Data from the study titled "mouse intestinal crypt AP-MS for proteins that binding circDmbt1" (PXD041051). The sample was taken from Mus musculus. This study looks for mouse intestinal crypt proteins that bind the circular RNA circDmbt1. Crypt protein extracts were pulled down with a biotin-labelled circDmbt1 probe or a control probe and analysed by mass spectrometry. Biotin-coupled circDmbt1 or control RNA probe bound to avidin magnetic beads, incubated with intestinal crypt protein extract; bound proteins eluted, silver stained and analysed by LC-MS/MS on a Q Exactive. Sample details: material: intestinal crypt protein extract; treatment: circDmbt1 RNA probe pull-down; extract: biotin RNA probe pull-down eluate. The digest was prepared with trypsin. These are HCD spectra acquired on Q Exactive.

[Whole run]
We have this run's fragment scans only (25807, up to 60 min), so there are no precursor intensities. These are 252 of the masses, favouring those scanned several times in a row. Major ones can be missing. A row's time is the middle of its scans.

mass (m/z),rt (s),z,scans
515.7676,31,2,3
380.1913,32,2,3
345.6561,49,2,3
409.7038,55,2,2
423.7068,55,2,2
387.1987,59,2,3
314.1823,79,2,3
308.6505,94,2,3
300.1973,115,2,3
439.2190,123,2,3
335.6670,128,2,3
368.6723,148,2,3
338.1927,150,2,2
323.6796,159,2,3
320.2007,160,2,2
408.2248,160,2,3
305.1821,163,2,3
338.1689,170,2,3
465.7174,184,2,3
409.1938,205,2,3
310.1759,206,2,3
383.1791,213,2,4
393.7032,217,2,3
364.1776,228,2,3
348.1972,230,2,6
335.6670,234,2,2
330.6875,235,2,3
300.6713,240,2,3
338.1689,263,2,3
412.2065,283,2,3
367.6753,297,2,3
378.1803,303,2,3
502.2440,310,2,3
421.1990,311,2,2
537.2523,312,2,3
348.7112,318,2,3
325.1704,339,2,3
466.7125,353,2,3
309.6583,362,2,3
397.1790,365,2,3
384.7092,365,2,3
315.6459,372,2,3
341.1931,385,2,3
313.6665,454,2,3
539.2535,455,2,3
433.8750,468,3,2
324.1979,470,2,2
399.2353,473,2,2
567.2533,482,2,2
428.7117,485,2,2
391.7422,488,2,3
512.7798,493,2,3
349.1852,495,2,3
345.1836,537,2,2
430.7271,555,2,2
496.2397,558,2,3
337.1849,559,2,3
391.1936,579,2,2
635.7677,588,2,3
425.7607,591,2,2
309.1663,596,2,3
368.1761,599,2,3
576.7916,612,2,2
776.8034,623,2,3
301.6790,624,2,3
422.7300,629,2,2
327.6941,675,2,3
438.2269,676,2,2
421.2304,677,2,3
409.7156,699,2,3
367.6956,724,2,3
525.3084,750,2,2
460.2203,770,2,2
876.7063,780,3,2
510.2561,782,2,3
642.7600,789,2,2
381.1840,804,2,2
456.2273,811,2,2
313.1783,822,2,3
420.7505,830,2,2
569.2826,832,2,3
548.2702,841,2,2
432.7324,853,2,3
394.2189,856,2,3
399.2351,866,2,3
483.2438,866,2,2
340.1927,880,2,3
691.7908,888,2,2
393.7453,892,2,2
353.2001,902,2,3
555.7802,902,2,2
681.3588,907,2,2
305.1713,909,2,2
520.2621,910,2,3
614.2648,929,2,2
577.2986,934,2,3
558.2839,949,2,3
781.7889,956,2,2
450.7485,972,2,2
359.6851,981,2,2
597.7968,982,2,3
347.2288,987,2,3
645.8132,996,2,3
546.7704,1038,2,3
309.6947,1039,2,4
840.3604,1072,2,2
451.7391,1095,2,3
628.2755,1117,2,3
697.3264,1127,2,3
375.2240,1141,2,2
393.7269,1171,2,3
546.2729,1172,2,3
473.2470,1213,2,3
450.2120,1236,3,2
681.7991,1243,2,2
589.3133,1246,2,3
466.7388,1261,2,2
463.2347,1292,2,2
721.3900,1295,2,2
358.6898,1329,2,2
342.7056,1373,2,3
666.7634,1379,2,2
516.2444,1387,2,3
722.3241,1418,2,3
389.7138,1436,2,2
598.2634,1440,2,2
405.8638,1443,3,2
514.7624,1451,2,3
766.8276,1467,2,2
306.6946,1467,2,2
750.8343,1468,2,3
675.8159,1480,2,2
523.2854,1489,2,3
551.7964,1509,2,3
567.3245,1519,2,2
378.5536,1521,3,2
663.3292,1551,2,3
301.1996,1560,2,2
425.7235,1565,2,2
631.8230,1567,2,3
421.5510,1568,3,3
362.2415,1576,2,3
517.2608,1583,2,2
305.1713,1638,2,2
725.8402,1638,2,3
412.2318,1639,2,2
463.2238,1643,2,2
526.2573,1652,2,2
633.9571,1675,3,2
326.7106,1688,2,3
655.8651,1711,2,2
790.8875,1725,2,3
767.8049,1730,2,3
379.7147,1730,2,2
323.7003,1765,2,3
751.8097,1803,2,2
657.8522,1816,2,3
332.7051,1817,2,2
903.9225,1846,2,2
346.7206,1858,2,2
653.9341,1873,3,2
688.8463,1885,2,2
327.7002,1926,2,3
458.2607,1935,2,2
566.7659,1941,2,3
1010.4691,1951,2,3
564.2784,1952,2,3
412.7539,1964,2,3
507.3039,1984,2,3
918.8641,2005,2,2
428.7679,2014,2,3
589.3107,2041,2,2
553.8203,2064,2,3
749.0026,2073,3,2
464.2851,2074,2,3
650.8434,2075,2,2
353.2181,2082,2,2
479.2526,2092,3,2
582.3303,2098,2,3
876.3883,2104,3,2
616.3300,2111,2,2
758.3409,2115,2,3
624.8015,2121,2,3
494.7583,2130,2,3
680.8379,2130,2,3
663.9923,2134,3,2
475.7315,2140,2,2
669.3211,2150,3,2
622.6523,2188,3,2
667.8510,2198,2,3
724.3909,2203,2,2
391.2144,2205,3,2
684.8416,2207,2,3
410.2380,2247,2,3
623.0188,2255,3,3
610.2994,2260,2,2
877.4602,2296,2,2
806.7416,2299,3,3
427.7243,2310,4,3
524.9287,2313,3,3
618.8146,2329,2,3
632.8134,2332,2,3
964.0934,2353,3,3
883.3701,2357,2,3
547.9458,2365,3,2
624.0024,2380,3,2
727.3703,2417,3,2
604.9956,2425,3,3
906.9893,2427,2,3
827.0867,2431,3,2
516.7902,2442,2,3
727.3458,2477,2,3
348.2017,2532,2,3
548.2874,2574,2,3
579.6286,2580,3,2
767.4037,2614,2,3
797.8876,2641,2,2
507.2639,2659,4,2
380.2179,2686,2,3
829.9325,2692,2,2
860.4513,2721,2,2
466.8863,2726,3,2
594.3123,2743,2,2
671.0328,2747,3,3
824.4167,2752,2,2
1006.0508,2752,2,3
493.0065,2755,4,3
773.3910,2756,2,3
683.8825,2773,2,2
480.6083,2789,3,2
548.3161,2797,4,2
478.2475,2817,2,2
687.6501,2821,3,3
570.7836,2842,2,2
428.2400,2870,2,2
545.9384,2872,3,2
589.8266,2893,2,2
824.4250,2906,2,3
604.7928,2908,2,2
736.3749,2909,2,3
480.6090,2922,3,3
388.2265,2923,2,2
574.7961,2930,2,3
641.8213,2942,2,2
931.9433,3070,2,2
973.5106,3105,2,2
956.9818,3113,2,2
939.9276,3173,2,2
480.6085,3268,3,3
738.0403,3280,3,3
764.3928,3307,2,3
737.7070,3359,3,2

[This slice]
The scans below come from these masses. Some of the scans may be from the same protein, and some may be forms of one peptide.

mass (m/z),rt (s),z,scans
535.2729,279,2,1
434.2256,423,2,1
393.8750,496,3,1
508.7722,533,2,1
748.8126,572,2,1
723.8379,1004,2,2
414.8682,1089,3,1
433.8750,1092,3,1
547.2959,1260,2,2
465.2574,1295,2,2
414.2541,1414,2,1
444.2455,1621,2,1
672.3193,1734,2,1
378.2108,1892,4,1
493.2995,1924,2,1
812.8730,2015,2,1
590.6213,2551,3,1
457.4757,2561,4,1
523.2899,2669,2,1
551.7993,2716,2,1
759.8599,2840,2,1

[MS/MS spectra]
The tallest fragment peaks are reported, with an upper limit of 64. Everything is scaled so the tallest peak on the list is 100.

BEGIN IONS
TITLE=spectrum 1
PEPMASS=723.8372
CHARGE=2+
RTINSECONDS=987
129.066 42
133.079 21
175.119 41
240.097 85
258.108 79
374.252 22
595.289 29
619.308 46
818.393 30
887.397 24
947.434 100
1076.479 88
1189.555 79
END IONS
Fragment annotation:
175.119: y1 +R
374.252: y3 +AK
818.393: y6 +E[+57.0215]EE
947.434: y7 +E
1076.479: y8 +E
1189.555: y9 +L
595.289: y9++
258.108: b2 +EQ
240.097: b2-H2O
Assignment: EQLEEE[+57.0215]EEAKR
Reliability: very low, 25%
Alternatives: EQLEEEE[+57.0215]EAKR - very low, 25%; EQLEEEEE[+57.0215]AKR - very low, 25%; another sequence or form - very low, 25%

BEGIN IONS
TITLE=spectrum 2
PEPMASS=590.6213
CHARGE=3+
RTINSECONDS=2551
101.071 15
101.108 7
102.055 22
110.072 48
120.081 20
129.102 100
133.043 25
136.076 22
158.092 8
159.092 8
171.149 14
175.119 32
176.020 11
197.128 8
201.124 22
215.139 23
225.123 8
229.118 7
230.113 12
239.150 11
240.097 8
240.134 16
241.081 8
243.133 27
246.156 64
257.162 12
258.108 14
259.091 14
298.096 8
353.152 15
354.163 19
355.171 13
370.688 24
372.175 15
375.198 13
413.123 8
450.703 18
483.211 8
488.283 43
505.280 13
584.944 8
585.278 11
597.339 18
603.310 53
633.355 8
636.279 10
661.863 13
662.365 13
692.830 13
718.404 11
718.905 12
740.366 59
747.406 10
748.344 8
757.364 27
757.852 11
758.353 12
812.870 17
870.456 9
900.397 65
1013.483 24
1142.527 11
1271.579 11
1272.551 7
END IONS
Fragment annotation:
175.119: y1 +R
246.156: y2 +A
375.198: y3 +E
488.283: y4 +L
603.310: y5 +D
740.366: y6 +H
370.688: y6++
900.397: y7 +C[+57.0215]
450.703: y7++
1013.483: y8 +I
1142.527: y9 +E
1271.579: y10 +E
692.830: y11++ +L
257.162: b2 +KQ
870.456: b7
158.092: y1-NH3
748.344: y12-H2O++
812.870: y13-NH3++
239.150: b2-H2O
240.134: b2-NH3
120.081: b2-H2O++
101.108: a1
584.944: parent-NH3+++
201.124: int. DL-CO
215.139: int. EL-CO
225.123: int. EL-H2O
229.118: int. DL
230.113: int. QE-CO
240.097: int. QE-H2O
241.081: int. EE-H2O
243.133: int. EL
258.108: int. QE
259.091: int. EE
298.096: int. C[+57.0215]H
354.163: int. ELE-H2O
372.175: int. ELE
413.123: int. C[+57.0215]HD
101.071: immonium Q
102.055: immonium E
110.072: immonium H
133.043: immonium C(cam)
585.278: parent-NH3+++ iso1
Assignment: KQELEEIC[+57.0215]HDLEAR
Reliability: high, 99%

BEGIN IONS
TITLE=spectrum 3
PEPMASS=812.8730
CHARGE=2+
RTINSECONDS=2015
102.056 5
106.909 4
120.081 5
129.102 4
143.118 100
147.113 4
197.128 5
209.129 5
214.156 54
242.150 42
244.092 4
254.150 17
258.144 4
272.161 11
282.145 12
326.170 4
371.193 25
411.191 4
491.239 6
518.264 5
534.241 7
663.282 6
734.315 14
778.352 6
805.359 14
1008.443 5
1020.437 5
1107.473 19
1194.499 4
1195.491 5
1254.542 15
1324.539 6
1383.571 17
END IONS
Fragment annotation:
1254.542: y9
1383.571: y10 +E
242.150: b2 +QL
371.193: b3 +E
1008.443: y7-H2O
214.156: a2
102.056: immonium E
Assignment: QLEDLNYC[+57.0215]REER
Reliability: low, 60%
Alternatives: another sequence or form - low, 40%

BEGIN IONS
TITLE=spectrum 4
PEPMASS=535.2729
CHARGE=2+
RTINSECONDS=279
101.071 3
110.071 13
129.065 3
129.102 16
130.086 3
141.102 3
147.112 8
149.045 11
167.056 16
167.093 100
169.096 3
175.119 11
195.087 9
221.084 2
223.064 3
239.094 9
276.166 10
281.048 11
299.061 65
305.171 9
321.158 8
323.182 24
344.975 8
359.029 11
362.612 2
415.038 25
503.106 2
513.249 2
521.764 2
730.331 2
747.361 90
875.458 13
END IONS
Fragment annotation:
175.119: y1 +R
276.166: y2 +T
747.361: y6
323.182: b3 +KGH
730.331: y6-NH3
169.096: b2-NH3
305.171: b3-H2O
101.071: immonium Q
110.071: immonium H
Assignment: KGHQLDDTR
Reliability: fairly high, 85%
Alternatives: another sequence or form - very low, 15%

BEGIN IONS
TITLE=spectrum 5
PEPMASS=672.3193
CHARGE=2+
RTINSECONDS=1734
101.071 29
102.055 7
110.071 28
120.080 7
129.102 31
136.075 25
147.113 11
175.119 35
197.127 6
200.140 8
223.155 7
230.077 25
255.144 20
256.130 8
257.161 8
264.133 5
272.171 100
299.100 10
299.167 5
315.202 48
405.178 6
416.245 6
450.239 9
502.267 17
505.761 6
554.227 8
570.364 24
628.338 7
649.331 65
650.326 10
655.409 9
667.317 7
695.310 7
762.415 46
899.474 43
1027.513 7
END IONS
Fragment annotation:
175.119: y1 +R
272.171: y2 +P
502.267: y4 +TE
649.331: y5 +F
762.415: y6 +L
899.474: y7 +H
450.239: y7++
230.077: b2 +ND
695.310: b6
255.144: y2-NH3
505.761: y8-NH3++
299.100: b3-H2O
667.317: a6
101.071: immonium Q
102.055: immonium E
110.071: immonium H
120.080: immonium F
Assignment: NDSQHLFTEPR
Reliability: high, 99%

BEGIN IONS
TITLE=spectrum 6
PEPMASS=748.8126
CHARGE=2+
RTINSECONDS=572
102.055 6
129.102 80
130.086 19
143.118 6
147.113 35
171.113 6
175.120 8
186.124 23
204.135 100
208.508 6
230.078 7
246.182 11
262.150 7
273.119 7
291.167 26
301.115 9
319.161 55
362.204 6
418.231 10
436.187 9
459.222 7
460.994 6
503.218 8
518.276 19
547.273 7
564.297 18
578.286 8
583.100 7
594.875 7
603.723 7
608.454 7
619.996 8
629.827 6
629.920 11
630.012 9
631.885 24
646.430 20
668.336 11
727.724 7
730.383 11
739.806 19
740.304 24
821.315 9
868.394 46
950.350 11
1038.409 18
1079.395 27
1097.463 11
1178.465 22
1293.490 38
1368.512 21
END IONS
Fragment annotation:
147.113: y1 +K
204.135: y2 +G
319.161: y3 +D
418.231: y4 +V
547.273: y5 +E
1038.409: y9
1368.512: y13
186.124: b2 +KG
459.222: b5 +TGD
821.315: b8 +C[+57.0215]SD
950.350: b9 +E
1079.395: b10 +E
1178.465: b11 +V
1293.490: b12 +D
129.102: y1-H2O
130.086: y1-NH3
739.806: parent-H2O++
740.304: parent-NH3++
102.055: immonium E
Assignment: KGTGDC[+57.0215]SDEEVDGK
Reliability: high, 99%

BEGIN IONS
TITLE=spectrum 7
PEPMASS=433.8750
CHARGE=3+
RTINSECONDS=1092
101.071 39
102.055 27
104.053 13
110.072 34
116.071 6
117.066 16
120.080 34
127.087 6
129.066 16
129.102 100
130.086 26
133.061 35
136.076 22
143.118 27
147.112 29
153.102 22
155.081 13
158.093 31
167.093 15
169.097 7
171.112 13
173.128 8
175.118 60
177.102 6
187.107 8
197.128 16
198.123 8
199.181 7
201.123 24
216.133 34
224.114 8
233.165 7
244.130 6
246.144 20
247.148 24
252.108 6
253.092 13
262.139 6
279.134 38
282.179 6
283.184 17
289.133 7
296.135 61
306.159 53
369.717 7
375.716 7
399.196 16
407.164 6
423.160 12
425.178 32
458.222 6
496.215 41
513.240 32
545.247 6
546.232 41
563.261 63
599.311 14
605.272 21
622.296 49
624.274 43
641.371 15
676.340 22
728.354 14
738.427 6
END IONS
Fragment annotation:
175.118: y1 +R
306.159: y2 +M
563.261: y4 +QE
676.340: y5 +I
296.135: b2 +TH[+57.0215]
425.178: b3 +E
496.215: b4 +A
624.274: b5 +Q
158.093: y1-NH3
289.133: y2-NH3
545.247: y4-H2O
546.232: y4-NH3
407.164: b3-H2O
101.071: immonium Q
102.055: immonium E
104.053: immonium M
110.072: immonium H
Assignment: TH[+57.0215]EAQIQEMR
Reliability: low, 45%
Alternatives: [+57.0215]-THEAQIQEMR - very low, 30%; another sequence or form - very low, 25%

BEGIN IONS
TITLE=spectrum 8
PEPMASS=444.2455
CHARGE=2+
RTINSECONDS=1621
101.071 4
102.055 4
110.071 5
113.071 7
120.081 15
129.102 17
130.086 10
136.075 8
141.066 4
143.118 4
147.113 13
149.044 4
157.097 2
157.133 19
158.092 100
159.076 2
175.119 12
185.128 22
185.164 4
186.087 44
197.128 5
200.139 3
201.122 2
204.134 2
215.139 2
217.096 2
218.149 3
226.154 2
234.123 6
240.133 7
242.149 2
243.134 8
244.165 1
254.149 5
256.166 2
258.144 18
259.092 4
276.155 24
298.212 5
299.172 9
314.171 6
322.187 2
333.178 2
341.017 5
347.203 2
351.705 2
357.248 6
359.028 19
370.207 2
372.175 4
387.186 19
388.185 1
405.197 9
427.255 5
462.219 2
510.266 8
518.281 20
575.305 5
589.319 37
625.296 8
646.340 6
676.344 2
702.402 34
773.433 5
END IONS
Fragment annotation:
147.113: y1 +K
276.155: y2 +E
405.197: y3 +E
518.281: y4 +L
589.319: y5 +A
702.402: y6 +L
351.705: y6++
773.433: y7 +A
186.087: b2 +[+57.0215]-GA
299.172: b3 +L
370.207: b4 +A
129.102: y1-H2O
130.086: y1-NH3
258.144: y2-H2O
387.186: y3-H2O
158.092: a2
157.133: int. AL-CO
185.128: int. AL
215.139: int. LE-CO
243.134: int. LE
256.166: int. ALA
259.092: int. EE
298.212: int. LAL
314.171: int. ALE
372.175: int. LEE
427.255: int. LALE
102.055: immonium E
Assignment: [+57.0215]-GALALEEK
Reliability: fairly high, 85%
Alternatives: another sequence or form - very low, 15%

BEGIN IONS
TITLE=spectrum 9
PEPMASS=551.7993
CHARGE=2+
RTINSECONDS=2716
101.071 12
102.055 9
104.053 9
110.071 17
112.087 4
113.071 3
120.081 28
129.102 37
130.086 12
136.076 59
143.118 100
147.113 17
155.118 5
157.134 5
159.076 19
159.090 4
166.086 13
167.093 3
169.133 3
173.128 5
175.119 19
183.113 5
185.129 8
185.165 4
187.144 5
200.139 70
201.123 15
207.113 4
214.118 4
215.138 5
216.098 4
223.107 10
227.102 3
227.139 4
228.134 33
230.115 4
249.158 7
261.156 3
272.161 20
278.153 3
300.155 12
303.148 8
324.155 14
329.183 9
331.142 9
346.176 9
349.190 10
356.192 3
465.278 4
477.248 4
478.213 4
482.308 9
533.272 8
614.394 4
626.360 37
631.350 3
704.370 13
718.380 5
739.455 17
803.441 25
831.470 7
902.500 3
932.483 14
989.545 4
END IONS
Fragment annotation:
147.113: y1 +K
278.153: y2 +M
349.190: y3 +A
477.248: y4 +Q
704.370: y6 +NL
803.441: y7 +V
932.483: y8 +E
300.155: b2 +[+57.0215]-LE
129.102: y1-H2O
130.086: y1-NH3
143.118: a1
272.161: a2
331.142: int. QAM
356.192: int. NLQ
101.071: immonium Q
102.055: immonium E
104.053: immonium M
Assignment: [+57.0215]-LEVNLQAMK
Reliability: fairly high, 90%

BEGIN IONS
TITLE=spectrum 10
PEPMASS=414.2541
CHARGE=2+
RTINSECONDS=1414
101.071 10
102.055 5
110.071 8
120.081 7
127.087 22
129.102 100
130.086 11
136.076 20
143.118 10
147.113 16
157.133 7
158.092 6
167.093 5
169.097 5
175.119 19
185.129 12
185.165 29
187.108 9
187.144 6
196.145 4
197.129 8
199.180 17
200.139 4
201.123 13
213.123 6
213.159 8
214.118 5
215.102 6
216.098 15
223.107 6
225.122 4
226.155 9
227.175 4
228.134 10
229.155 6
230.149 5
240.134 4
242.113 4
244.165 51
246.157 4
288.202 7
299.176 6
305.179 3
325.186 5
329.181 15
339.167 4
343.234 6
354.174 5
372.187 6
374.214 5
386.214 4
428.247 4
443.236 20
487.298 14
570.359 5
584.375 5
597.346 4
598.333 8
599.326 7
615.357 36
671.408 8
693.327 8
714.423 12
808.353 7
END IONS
Fragment annotation:
147.113: y1 +K
244.165: y2 +P
343.234: y3 +V
570.359: y5 +NI
671.408: y6 +T
372.187: b3 +[+57.0215]-VTN
130.086: y1-NH3
226.155: y2-H2O
240.134: b2-H2O
354.174: b3-H2O
129.102: a1
230.149: a2
329.181: int. TNI
428.247: int. TNIV
Assignment: [+57.0215]-VTNIVPK
Reliability: fairly high, 90%

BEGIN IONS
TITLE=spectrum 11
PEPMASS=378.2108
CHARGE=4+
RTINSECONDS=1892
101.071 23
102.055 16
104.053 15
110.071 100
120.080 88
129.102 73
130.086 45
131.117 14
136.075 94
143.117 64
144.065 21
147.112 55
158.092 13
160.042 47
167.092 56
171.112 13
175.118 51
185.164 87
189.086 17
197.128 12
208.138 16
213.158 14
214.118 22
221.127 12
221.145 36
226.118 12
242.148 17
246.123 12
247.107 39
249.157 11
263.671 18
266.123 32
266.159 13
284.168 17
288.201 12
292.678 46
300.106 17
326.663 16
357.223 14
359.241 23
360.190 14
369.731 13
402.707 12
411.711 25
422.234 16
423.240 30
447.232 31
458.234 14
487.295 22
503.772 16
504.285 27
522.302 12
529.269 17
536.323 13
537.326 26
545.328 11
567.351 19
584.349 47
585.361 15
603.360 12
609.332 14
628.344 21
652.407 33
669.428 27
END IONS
Fragment annotation:
147.112: y1 +K
284.168: y2 +H
458.234: y4 +SS
529.269: y5 +A
628.344: y6 +V
411.711: y7++ +H[+57.0215]
447.232: y8++ +A
503.772: y9++ +L
213.158: b2 +VI
504.285: b4 +QY
129.102: y1-H2O
130.086: y1-NH3
266.159: y2-H2O
402.707: y7-H2O++
185.164: a2
101.071: immonium Q
110.071: immonium H
136.075: immonium Y
Assignment: VIQYLAH[+57.0215]VASSHK
Reliability: fairly high, 90%

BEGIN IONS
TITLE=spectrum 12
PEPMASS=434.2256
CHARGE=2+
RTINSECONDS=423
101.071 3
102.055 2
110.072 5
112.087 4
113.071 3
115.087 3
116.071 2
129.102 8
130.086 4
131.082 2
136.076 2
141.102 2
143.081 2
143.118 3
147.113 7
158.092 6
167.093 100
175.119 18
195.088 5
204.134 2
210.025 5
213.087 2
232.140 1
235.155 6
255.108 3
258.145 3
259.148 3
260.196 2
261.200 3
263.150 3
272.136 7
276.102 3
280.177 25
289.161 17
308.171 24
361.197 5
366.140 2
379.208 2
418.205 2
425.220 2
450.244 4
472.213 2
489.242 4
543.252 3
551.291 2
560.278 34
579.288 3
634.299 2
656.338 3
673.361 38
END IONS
Fragment annotation:
175.119: y1 +R
289.161: y2 +N
418.205: y3 +E
489.242: y4 +A
560.278: y5 +A
673.361: y6 +L
308.171: b2 +H[+57.0215]L
379.208: b3 +A
450.244: b4 +A
579.288: b5 +E
158.092: y1-NH3
272.136: y2-NH3
472.213: y4-NH3
543.252: y5-NH3
656.338: y6-NH3
361.197: b3-H2O
167.093: a1
280.177: a2
551.291: a5
425.220: parent-H2O++
115.087: int. AA-CO
143.081: int. AA
102.055: immonium E
110.072: immonium H
112.087: immonium R-NH3
Assignment: H[+57.0215]LAAENR
Reliability: medium, 65%
Alternatives: [+57.0215]-HLAAENR - very low, 25%

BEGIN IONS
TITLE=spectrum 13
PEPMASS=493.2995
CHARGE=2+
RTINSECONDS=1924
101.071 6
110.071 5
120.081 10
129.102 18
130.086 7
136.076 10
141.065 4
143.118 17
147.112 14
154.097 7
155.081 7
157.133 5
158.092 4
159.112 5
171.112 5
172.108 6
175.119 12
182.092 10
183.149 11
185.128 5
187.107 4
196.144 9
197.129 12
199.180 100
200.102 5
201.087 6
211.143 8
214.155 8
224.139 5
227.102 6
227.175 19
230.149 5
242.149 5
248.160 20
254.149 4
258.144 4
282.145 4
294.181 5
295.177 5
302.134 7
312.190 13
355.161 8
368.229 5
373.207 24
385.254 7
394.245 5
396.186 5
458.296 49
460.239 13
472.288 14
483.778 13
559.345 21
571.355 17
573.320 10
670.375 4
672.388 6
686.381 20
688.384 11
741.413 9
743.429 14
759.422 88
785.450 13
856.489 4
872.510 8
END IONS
Fragment annotation:
147.112: y1 +K
248.160: y2 +T
458.296: y4 +PI
559.345: y5 +T
688.384: y6 +E
759.422: y7 +A
872.510: y8 +I
227.175: b2 +LI
129.102: y1-H2O
130.086: y1-NH3
230.149: y2-H2O
670.375: y6-H2O
741.413: y7-H2O
199.180: a2
157.133: int. IA-CO
183.149: int. PI-CO
185.128: int. IA
201.087: int. AE
211.143: int. PI
294.181: int. TPI-H2O
302.134: int. AET
312.190: int. TPI
Assignment: LIAETPITK
Reliability: high, 99%

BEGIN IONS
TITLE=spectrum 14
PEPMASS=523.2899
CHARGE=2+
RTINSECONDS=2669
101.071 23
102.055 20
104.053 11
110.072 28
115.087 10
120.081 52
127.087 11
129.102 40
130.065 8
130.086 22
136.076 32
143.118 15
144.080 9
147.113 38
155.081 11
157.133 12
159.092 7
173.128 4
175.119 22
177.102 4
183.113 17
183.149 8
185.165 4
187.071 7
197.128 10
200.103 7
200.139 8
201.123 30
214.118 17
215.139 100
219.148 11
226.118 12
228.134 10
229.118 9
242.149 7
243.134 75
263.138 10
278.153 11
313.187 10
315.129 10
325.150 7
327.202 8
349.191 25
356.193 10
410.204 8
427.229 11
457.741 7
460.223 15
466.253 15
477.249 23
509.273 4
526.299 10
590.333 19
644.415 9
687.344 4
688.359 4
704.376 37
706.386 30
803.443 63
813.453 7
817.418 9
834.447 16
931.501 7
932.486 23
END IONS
Against scan 9, the neutral mass is about 57.02 Da lighter. The peaks in common include that scan's y1, y2, y3, y4, y6, y7 and y8. Moved by the same mass: that scan's b2 to 243.134.
Fragment annotation:
147.113: y1 +K
278.153: y2 +M
349.191: y3 +A
477.249: y4 +Q
590.333: y5 +L
704.376: y6 +N
803.443: y7 +V
932.486: y8 +E
243.134: b2 +LE
129.102: y1-H2O
130.086: y1-NH3
460.223: y4-NH3
687.344: y6-NH3
457.741: y8-H2O++
215.139: a2
200.103: int. QA
200.139: int. NL-CO
201.123: int. EV-CO
214.118: int. VN
228.134: int. NL
229.118: int. EV
242.149: int. LQ
313.187: int. LQA
327.202: int. VNL
356.193: int. NLQ
427.229: int. NLQA
101.071: immonium Q
102.055: immonium E
104.053: immonium M
Assignment: LEVNLQAMK
Reliability: high, 99%

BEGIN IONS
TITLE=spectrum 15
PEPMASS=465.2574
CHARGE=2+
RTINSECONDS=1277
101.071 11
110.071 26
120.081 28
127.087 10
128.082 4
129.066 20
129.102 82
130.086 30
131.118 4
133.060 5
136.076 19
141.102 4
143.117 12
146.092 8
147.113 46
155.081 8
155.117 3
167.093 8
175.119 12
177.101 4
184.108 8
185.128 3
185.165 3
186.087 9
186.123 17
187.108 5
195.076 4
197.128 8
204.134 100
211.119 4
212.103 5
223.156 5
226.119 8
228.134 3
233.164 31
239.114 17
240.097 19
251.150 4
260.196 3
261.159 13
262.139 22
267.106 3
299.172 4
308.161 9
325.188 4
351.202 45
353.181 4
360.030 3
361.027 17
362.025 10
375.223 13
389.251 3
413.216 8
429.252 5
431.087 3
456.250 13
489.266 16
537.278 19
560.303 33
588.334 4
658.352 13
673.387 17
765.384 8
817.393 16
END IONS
Fragment annotation:
147.113: y1 +K
262.139: y2 +D
375.223: y3 +L
489.266: y4 +N
560.303: y5 +A
673.387: y6 +I
129.102: y1-H2O
130.086: y1-NH3
239.114: b2-H2O
240.097: b2-NH3
353.181: b3-NH3
537.278: b5-H2O
765.384: b7-H2O
101.071: a1
456.250: parent-H2O++
299.172: int. IAN
Assignment: QQIANLDK
Reliability: high, 98%

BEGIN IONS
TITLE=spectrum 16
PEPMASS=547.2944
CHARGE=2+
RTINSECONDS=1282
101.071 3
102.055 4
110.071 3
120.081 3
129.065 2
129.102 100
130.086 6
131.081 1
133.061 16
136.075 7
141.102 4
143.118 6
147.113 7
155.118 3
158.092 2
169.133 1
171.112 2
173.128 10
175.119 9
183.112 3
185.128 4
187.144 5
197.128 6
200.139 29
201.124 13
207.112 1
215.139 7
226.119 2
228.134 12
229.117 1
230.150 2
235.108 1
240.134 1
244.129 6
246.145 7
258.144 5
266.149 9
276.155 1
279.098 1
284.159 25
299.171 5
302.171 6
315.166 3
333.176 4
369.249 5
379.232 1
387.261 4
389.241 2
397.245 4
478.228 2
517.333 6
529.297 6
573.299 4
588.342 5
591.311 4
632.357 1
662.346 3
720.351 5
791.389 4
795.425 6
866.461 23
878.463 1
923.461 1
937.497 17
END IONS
Fragment annotation:
147.113: y1 +K
276.155: y2 +E
389.241: y3 +L
517.333: y4 +K
632.357: y5 +D
795.425: y6 +Y
866.461: y7 +A
937.497: y8 +A
228.134: b2 +[+57.0215]-VA
299.171: b3 +A
130.086: y1-NH3
258.144: y2-H2O
129.102: a1
200.139: a2
207.112: int. AY-CO
235.108: int. AY
244.129: int. DK
279.098: int. YD
478.228: int. AYDK
102.055: immonium E
136.075: immonium Y
Assignment: [+57.0215]-VAAYDKLEK
Reliability: fairly high, 85%
Alternatives: another sequence or form - very low, 15%

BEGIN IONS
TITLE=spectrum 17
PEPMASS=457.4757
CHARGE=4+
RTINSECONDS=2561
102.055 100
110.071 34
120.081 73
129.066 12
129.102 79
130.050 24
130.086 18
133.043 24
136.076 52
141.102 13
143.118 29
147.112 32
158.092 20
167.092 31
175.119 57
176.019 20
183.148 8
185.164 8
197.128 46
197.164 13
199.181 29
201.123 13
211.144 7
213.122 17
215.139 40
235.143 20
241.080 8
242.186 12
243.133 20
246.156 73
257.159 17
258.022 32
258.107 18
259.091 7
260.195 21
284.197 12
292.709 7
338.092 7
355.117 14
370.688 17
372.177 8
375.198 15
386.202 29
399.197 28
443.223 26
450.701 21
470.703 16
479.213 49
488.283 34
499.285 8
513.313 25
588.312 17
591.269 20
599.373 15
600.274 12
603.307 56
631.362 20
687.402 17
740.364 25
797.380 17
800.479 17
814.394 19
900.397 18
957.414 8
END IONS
Fragment annotation: none
Assignment: none found

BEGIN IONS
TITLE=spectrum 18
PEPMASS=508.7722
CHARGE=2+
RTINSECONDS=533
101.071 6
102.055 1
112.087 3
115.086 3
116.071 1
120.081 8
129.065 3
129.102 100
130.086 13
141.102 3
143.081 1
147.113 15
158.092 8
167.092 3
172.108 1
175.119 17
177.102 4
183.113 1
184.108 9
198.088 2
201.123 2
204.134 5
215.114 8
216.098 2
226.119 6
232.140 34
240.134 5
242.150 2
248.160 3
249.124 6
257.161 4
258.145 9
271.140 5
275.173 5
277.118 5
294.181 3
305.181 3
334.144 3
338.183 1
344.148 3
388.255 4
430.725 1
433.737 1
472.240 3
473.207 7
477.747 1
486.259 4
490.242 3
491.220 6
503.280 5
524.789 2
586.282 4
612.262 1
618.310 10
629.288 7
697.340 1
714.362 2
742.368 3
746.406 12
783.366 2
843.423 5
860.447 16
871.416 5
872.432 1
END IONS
Fragment annotation:
147.113: y1 +K
275.173: y2 +Q
388.255: y3 +I
503.280: y4 +D
618.310: y5 +D
746.406: y6 +K
860.447: y7 +N
430.725: y7++
271.140: b2 +[+57.0215]-VN
629.288: b5 +KDD
742.368: b6 +I
130.086: y1-NH3
257.161: y2-H2O
258.145: y2-NH3
486.259: y4-NH3
843.423: y7-NH3
249.124: b4-NH3++
612.262: b5-NH3
129.102: a1
242.150: int. IQ
472.240: int. KDDI
101.071: immonium Q
Assignment: [+57.0215]-VNKDDIQK
Reliability: fairly high, 90%

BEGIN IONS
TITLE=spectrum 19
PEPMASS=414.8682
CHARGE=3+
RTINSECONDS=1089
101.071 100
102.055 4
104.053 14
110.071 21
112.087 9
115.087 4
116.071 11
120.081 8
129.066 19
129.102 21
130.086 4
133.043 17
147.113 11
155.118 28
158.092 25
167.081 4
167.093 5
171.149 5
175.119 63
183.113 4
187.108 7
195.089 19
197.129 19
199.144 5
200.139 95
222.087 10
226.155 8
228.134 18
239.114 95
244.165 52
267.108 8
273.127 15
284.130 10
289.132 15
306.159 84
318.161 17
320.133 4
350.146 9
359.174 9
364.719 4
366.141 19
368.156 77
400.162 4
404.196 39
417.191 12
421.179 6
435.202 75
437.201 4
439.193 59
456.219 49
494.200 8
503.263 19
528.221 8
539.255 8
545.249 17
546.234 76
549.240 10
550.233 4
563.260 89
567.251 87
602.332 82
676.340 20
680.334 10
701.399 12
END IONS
Fragment annotation:
175.119: y1 +R
306.159: y2 +M
435.202: y3 +E
563.260: y4 +Q
676.340: y5 +I
239.114: b2 +TH
368.156: b3 +E
439.193: b4 +A
567.251: b5 +Q
284.130: b5++
680.334: b6 +I
158.092: y1-NH3
289.132: y2-NH3
417.191: y3-H2O
545.249: y4-H2O
546.234: y4-NH3
273.127: y4-H2O++
350.146: b3-H2O
421.179: b4-H2O
549.240: b5-H2O
539.255: a5
267.108: int. HE
101.071: immonium Q
102.055: immonium E
104.053: immonium M
110.071: immonium H
112.087: immonium R-NH3
Assignment: THEAQIQEMR
Reliability: high, 99%

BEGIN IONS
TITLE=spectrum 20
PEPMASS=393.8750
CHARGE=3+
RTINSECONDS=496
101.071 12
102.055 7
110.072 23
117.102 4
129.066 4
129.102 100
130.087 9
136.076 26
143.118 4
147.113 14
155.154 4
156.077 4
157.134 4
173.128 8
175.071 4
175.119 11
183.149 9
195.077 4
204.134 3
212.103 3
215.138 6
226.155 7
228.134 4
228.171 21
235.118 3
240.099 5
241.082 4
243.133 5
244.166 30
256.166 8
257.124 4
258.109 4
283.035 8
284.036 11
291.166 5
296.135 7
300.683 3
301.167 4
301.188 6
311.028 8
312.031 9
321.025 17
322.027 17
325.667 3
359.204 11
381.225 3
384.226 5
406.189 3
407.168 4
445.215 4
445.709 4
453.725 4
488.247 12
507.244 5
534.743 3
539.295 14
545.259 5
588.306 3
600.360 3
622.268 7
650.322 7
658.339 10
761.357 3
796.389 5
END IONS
Fragment annotation:
147.113: y1 +K
244.166: y2 +P
381.225: y3 +H
539.295: y5 +GT
796.389: y7 +EQ
256.166: b2 +[+57.0215]-VV
384.226: b3 +Q
130.087: y1-NH3
226.155: y2-H2O
650.322: y6-NH3
325.667: y6-NH3++
453.725: y8-H2O++
129.102: a1
228.171: a2
228.134: int. VQ
235.118: int. HP
240.099: int. QE-H2O
258.109: int. QE
296.135: int. GTH
101.071: immonium Q
102.055: immonium E
110.072: immonium H
Assignment: [+57.0215]-VVQEQGTHPK
Reliability: medium, 75%
Alternatives: another sequence or form - very low, 25%

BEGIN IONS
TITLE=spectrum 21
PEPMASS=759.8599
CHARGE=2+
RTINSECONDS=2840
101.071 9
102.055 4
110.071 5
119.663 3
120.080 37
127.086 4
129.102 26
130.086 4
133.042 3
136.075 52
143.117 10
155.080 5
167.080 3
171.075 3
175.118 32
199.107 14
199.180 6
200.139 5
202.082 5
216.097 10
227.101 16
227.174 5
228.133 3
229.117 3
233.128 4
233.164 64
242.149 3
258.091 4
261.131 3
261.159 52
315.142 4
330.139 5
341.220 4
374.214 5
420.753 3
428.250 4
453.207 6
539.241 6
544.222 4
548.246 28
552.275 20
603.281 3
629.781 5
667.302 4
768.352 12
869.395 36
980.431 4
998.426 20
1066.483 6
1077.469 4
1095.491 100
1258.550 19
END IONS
Fragment annotation:
175.118: y1 +R
453.207: y3 +YD
552.275: y4 +V
667.302: y5 +D
768.352: y6 +T
869.395: y7 +T
1095.491: y9 +PE
548.246: y9++
1258.550: y10 +Y
629.781: y10++
261.159: b2 +IF
980.431: y8-H2O
539.241: y9-H2O++
233.164: a2
199.107: int. PE-CO
227.101: int. PE
544.222: int. PETTD
102.055: immonium E
120.080: immonium F
136.075: immonium Y
Assignment: IFYPETTDVYDR
Reliability: high, 99%

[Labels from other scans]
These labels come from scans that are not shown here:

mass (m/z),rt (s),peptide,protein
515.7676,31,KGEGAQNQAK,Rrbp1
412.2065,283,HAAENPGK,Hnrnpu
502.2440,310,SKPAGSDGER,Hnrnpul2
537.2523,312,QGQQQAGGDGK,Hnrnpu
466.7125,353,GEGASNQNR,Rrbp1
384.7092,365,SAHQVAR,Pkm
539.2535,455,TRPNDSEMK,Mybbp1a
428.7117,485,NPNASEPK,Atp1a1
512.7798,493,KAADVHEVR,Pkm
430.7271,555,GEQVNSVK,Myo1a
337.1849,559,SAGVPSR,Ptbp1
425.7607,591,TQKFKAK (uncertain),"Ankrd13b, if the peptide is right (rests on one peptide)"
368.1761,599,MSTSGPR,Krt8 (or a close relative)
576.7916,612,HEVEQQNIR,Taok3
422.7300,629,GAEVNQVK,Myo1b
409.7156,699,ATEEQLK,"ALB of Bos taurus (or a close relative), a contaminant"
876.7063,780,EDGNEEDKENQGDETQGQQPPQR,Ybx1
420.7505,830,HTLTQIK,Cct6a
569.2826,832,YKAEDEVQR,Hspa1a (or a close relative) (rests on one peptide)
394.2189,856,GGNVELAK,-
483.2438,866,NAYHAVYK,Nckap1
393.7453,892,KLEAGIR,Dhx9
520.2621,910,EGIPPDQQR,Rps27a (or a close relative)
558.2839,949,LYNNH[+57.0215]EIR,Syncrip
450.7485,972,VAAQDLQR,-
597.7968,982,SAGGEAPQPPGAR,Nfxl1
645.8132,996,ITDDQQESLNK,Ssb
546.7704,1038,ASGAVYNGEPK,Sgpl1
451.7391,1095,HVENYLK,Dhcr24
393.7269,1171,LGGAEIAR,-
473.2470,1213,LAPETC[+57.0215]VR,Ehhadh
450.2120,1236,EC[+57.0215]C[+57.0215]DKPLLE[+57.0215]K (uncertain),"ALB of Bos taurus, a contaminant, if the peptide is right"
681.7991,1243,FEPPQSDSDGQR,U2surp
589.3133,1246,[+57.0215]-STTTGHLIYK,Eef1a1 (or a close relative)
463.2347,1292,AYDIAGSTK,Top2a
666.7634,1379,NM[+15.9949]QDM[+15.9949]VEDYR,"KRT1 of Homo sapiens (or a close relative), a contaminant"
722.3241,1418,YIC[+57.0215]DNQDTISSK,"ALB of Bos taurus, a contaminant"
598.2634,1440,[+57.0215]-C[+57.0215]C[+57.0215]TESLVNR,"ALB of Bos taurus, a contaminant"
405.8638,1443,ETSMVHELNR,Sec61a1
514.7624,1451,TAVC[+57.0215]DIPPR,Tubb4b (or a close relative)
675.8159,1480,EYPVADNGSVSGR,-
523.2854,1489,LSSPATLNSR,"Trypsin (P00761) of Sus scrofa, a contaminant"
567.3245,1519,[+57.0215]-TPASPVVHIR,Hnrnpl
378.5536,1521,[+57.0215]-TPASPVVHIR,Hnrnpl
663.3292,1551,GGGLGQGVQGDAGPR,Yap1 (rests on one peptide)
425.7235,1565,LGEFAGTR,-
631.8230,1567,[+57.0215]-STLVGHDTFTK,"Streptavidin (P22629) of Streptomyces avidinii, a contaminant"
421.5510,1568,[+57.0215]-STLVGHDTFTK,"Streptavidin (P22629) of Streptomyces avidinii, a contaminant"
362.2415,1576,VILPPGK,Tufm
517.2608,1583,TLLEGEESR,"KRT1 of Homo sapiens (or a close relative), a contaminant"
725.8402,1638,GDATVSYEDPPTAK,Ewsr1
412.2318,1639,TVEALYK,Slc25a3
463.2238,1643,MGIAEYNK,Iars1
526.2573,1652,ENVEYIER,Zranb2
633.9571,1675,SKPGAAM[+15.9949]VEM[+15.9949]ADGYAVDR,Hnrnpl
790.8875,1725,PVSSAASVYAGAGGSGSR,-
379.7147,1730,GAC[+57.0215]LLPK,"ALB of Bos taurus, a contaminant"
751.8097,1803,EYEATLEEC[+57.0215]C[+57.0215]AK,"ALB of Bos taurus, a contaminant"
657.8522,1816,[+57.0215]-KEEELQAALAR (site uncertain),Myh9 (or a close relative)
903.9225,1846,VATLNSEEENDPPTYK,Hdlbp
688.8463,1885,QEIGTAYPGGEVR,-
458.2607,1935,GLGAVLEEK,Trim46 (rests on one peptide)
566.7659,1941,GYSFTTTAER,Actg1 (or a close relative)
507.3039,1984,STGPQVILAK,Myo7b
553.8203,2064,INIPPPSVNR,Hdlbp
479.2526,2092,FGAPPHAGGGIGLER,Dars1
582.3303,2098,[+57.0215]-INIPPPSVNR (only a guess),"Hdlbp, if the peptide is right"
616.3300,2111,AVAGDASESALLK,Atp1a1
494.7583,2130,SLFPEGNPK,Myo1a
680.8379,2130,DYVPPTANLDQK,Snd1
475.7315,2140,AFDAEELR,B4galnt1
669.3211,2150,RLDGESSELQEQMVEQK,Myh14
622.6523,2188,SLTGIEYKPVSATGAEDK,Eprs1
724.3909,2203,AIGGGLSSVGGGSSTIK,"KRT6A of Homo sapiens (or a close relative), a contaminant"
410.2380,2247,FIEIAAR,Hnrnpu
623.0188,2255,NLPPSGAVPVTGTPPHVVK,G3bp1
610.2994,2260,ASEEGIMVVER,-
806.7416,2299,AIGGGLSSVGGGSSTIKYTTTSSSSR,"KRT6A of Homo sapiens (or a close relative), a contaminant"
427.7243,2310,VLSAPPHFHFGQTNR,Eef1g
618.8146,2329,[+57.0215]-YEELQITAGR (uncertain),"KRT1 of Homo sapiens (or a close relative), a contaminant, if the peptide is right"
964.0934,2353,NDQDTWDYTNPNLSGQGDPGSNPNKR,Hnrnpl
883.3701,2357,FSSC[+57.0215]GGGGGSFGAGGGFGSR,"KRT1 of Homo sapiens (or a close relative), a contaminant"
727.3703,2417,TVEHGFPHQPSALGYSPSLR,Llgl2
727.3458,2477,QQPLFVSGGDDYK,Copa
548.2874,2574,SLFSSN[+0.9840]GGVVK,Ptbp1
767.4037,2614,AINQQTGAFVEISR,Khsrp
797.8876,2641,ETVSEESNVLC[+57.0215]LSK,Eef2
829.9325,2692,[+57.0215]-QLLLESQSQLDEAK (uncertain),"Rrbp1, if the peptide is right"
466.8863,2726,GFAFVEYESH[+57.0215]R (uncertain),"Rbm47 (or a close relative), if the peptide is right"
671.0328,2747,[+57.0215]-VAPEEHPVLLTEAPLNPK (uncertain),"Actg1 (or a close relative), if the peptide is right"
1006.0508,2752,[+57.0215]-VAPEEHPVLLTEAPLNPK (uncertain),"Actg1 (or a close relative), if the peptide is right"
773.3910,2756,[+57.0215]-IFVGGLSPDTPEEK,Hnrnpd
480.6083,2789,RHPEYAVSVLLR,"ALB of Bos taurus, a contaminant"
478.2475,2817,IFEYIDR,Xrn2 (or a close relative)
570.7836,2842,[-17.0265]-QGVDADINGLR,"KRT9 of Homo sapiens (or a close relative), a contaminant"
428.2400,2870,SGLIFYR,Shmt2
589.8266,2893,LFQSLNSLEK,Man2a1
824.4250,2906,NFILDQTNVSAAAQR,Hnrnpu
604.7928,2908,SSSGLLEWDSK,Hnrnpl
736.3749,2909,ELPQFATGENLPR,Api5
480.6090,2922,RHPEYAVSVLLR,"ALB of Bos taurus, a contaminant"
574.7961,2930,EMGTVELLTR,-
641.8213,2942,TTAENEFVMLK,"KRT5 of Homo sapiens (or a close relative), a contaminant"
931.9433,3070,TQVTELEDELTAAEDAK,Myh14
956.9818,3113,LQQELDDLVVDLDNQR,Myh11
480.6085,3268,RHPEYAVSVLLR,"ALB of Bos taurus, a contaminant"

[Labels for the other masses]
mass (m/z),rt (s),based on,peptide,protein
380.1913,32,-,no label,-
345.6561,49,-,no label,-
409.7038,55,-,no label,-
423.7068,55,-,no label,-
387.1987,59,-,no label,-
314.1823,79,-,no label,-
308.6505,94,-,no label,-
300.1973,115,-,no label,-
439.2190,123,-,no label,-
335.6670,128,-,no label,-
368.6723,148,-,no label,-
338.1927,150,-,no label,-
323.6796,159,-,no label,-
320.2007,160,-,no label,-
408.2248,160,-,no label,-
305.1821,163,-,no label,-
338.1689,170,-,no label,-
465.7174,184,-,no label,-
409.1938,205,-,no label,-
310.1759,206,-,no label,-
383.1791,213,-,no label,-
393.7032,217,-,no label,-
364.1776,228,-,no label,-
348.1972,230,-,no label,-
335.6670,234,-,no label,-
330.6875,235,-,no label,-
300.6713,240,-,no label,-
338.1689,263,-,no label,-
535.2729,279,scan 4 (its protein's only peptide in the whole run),KGHQLDDTR,Adipor2 (rests on one peptide)
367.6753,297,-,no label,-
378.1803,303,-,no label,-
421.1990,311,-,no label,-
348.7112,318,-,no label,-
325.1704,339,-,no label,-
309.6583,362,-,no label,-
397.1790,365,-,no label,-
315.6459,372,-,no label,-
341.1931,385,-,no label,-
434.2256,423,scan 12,H[+57.0215]LAAENR (site uncertain),Myh9
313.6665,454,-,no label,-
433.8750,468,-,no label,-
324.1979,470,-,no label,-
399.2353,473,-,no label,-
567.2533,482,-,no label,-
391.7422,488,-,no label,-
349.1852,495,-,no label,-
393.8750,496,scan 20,[+57.0215]-VVQEQGTHPK (uncertain),"Myh9, if the peptide is right"
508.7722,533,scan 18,[+57.0215]-VNKDDIQK,Myh9 (or a close relative)
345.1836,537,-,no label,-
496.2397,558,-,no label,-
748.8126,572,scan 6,KGTGDC[+57.0215]SDEEVDGK,Myh9
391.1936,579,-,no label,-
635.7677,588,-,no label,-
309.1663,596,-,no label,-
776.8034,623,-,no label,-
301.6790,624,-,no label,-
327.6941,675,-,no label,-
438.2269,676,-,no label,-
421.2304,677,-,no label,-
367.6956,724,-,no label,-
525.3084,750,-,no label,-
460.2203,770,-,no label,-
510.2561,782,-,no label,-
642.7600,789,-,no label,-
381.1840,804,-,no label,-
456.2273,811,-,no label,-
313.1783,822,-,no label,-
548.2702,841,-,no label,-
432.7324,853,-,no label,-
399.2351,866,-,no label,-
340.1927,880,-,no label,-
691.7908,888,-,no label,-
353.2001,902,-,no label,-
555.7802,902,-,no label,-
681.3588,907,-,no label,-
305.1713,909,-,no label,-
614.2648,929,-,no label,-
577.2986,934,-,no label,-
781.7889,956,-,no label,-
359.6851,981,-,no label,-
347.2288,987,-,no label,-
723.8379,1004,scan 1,EQLEEE[+57.0215]EEAKR (only a guess),"Myh9, if the peptide is right"
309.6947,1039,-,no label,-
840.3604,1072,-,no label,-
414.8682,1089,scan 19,THEAQIQEMR,Myh9
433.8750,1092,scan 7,TH[+57.0215]EAQIQEMR (only a guess),"Myh9, if the peptide is right"
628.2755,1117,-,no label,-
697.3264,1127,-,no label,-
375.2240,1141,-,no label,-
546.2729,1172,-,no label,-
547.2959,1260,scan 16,[+57.0215]-VAAYDKLEK,Myh9
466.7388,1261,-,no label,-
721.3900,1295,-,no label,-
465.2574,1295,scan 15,QQIANLDK,Usp39
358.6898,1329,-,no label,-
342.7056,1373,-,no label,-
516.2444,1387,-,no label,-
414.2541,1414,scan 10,[+57.0215]-VTNIVPK,Stt3b
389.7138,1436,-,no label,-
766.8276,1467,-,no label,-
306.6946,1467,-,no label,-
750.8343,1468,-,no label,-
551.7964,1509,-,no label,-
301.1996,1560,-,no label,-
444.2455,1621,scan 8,[+57.0215]-GALALEEK,Myh9
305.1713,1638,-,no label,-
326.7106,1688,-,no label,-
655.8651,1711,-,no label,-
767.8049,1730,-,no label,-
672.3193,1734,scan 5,NDSQHLFTEPR,Gemin5
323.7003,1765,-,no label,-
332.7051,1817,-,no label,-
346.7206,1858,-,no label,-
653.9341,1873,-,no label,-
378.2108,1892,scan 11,VIQYLAH[+57.0215]VASSHK,Myh9 (or a close relative)
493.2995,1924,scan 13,LIAETPITK,Gemin5
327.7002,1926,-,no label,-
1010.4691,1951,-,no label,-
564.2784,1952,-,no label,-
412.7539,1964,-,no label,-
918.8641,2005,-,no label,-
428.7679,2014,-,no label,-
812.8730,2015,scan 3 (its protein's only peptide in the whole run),QLEDLNYC[+57.0215]REER (uncertain),"Nup88, if the peptide is right (rests on one peptide)"
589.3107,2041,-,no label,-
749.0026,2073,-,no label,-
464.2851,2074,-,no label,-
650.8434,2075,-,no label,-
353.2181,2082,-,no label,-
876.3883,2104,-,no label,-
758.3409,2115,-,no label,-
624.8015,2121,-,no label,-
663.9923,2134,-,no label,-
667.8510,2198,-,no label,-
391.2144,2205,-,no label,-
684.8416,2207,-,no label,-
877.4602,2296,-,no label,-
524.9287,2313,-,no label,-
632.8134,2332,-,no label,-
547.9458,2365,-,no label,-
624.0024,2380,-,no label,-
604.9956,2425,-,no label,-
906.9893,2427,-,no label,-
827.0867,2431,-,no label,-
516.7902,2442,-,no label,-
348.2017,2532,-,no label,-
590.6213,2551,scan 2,KQELEEIC[+57.0215]HDLEAR,Myh9
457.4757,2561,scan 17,no label,-
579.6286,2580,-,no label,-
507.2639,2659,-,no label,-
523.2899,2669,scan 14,LEVNLQAMK,Myh9
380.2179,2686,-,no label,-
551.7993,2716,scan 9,[+57.0215]-LEVNLQAMK,Myh9
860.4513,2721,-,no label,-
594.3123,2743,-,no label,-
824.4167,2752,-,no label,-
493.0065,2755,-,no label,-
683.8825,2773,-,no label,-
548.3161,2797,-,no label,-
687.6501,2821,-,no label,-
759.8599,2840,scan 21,IFYPETTDVYDR,Iqgap2
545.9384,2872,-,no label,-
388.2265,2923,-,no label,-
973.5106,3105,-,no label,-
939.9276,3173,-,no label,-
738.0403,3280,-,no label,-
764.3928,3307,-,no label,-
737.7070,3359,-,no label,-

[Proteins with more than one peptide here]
- Scans 2, 6, 8, 9, 11, 12, 14, 16, 18 and 19: 9 peptides of Myosin-9 (Myh9, Q8VDD5). These scans cover residues 67-74, 187-199, 861-867, 910-923, 1182-1191, 1405-1413, 1558-1566, 1717-1724 and 1937-1950 of its 1960 residues. 2 of the peptides could also come from a close relative. Scans 1, 7 and 20 may belong here too.
- Scans 5 and 13: 2 peptides of Gem-associated protein 5 (Gemin5, Q8BX17). These scans cover residues 142-152 and 230-238 of its 1502 residues.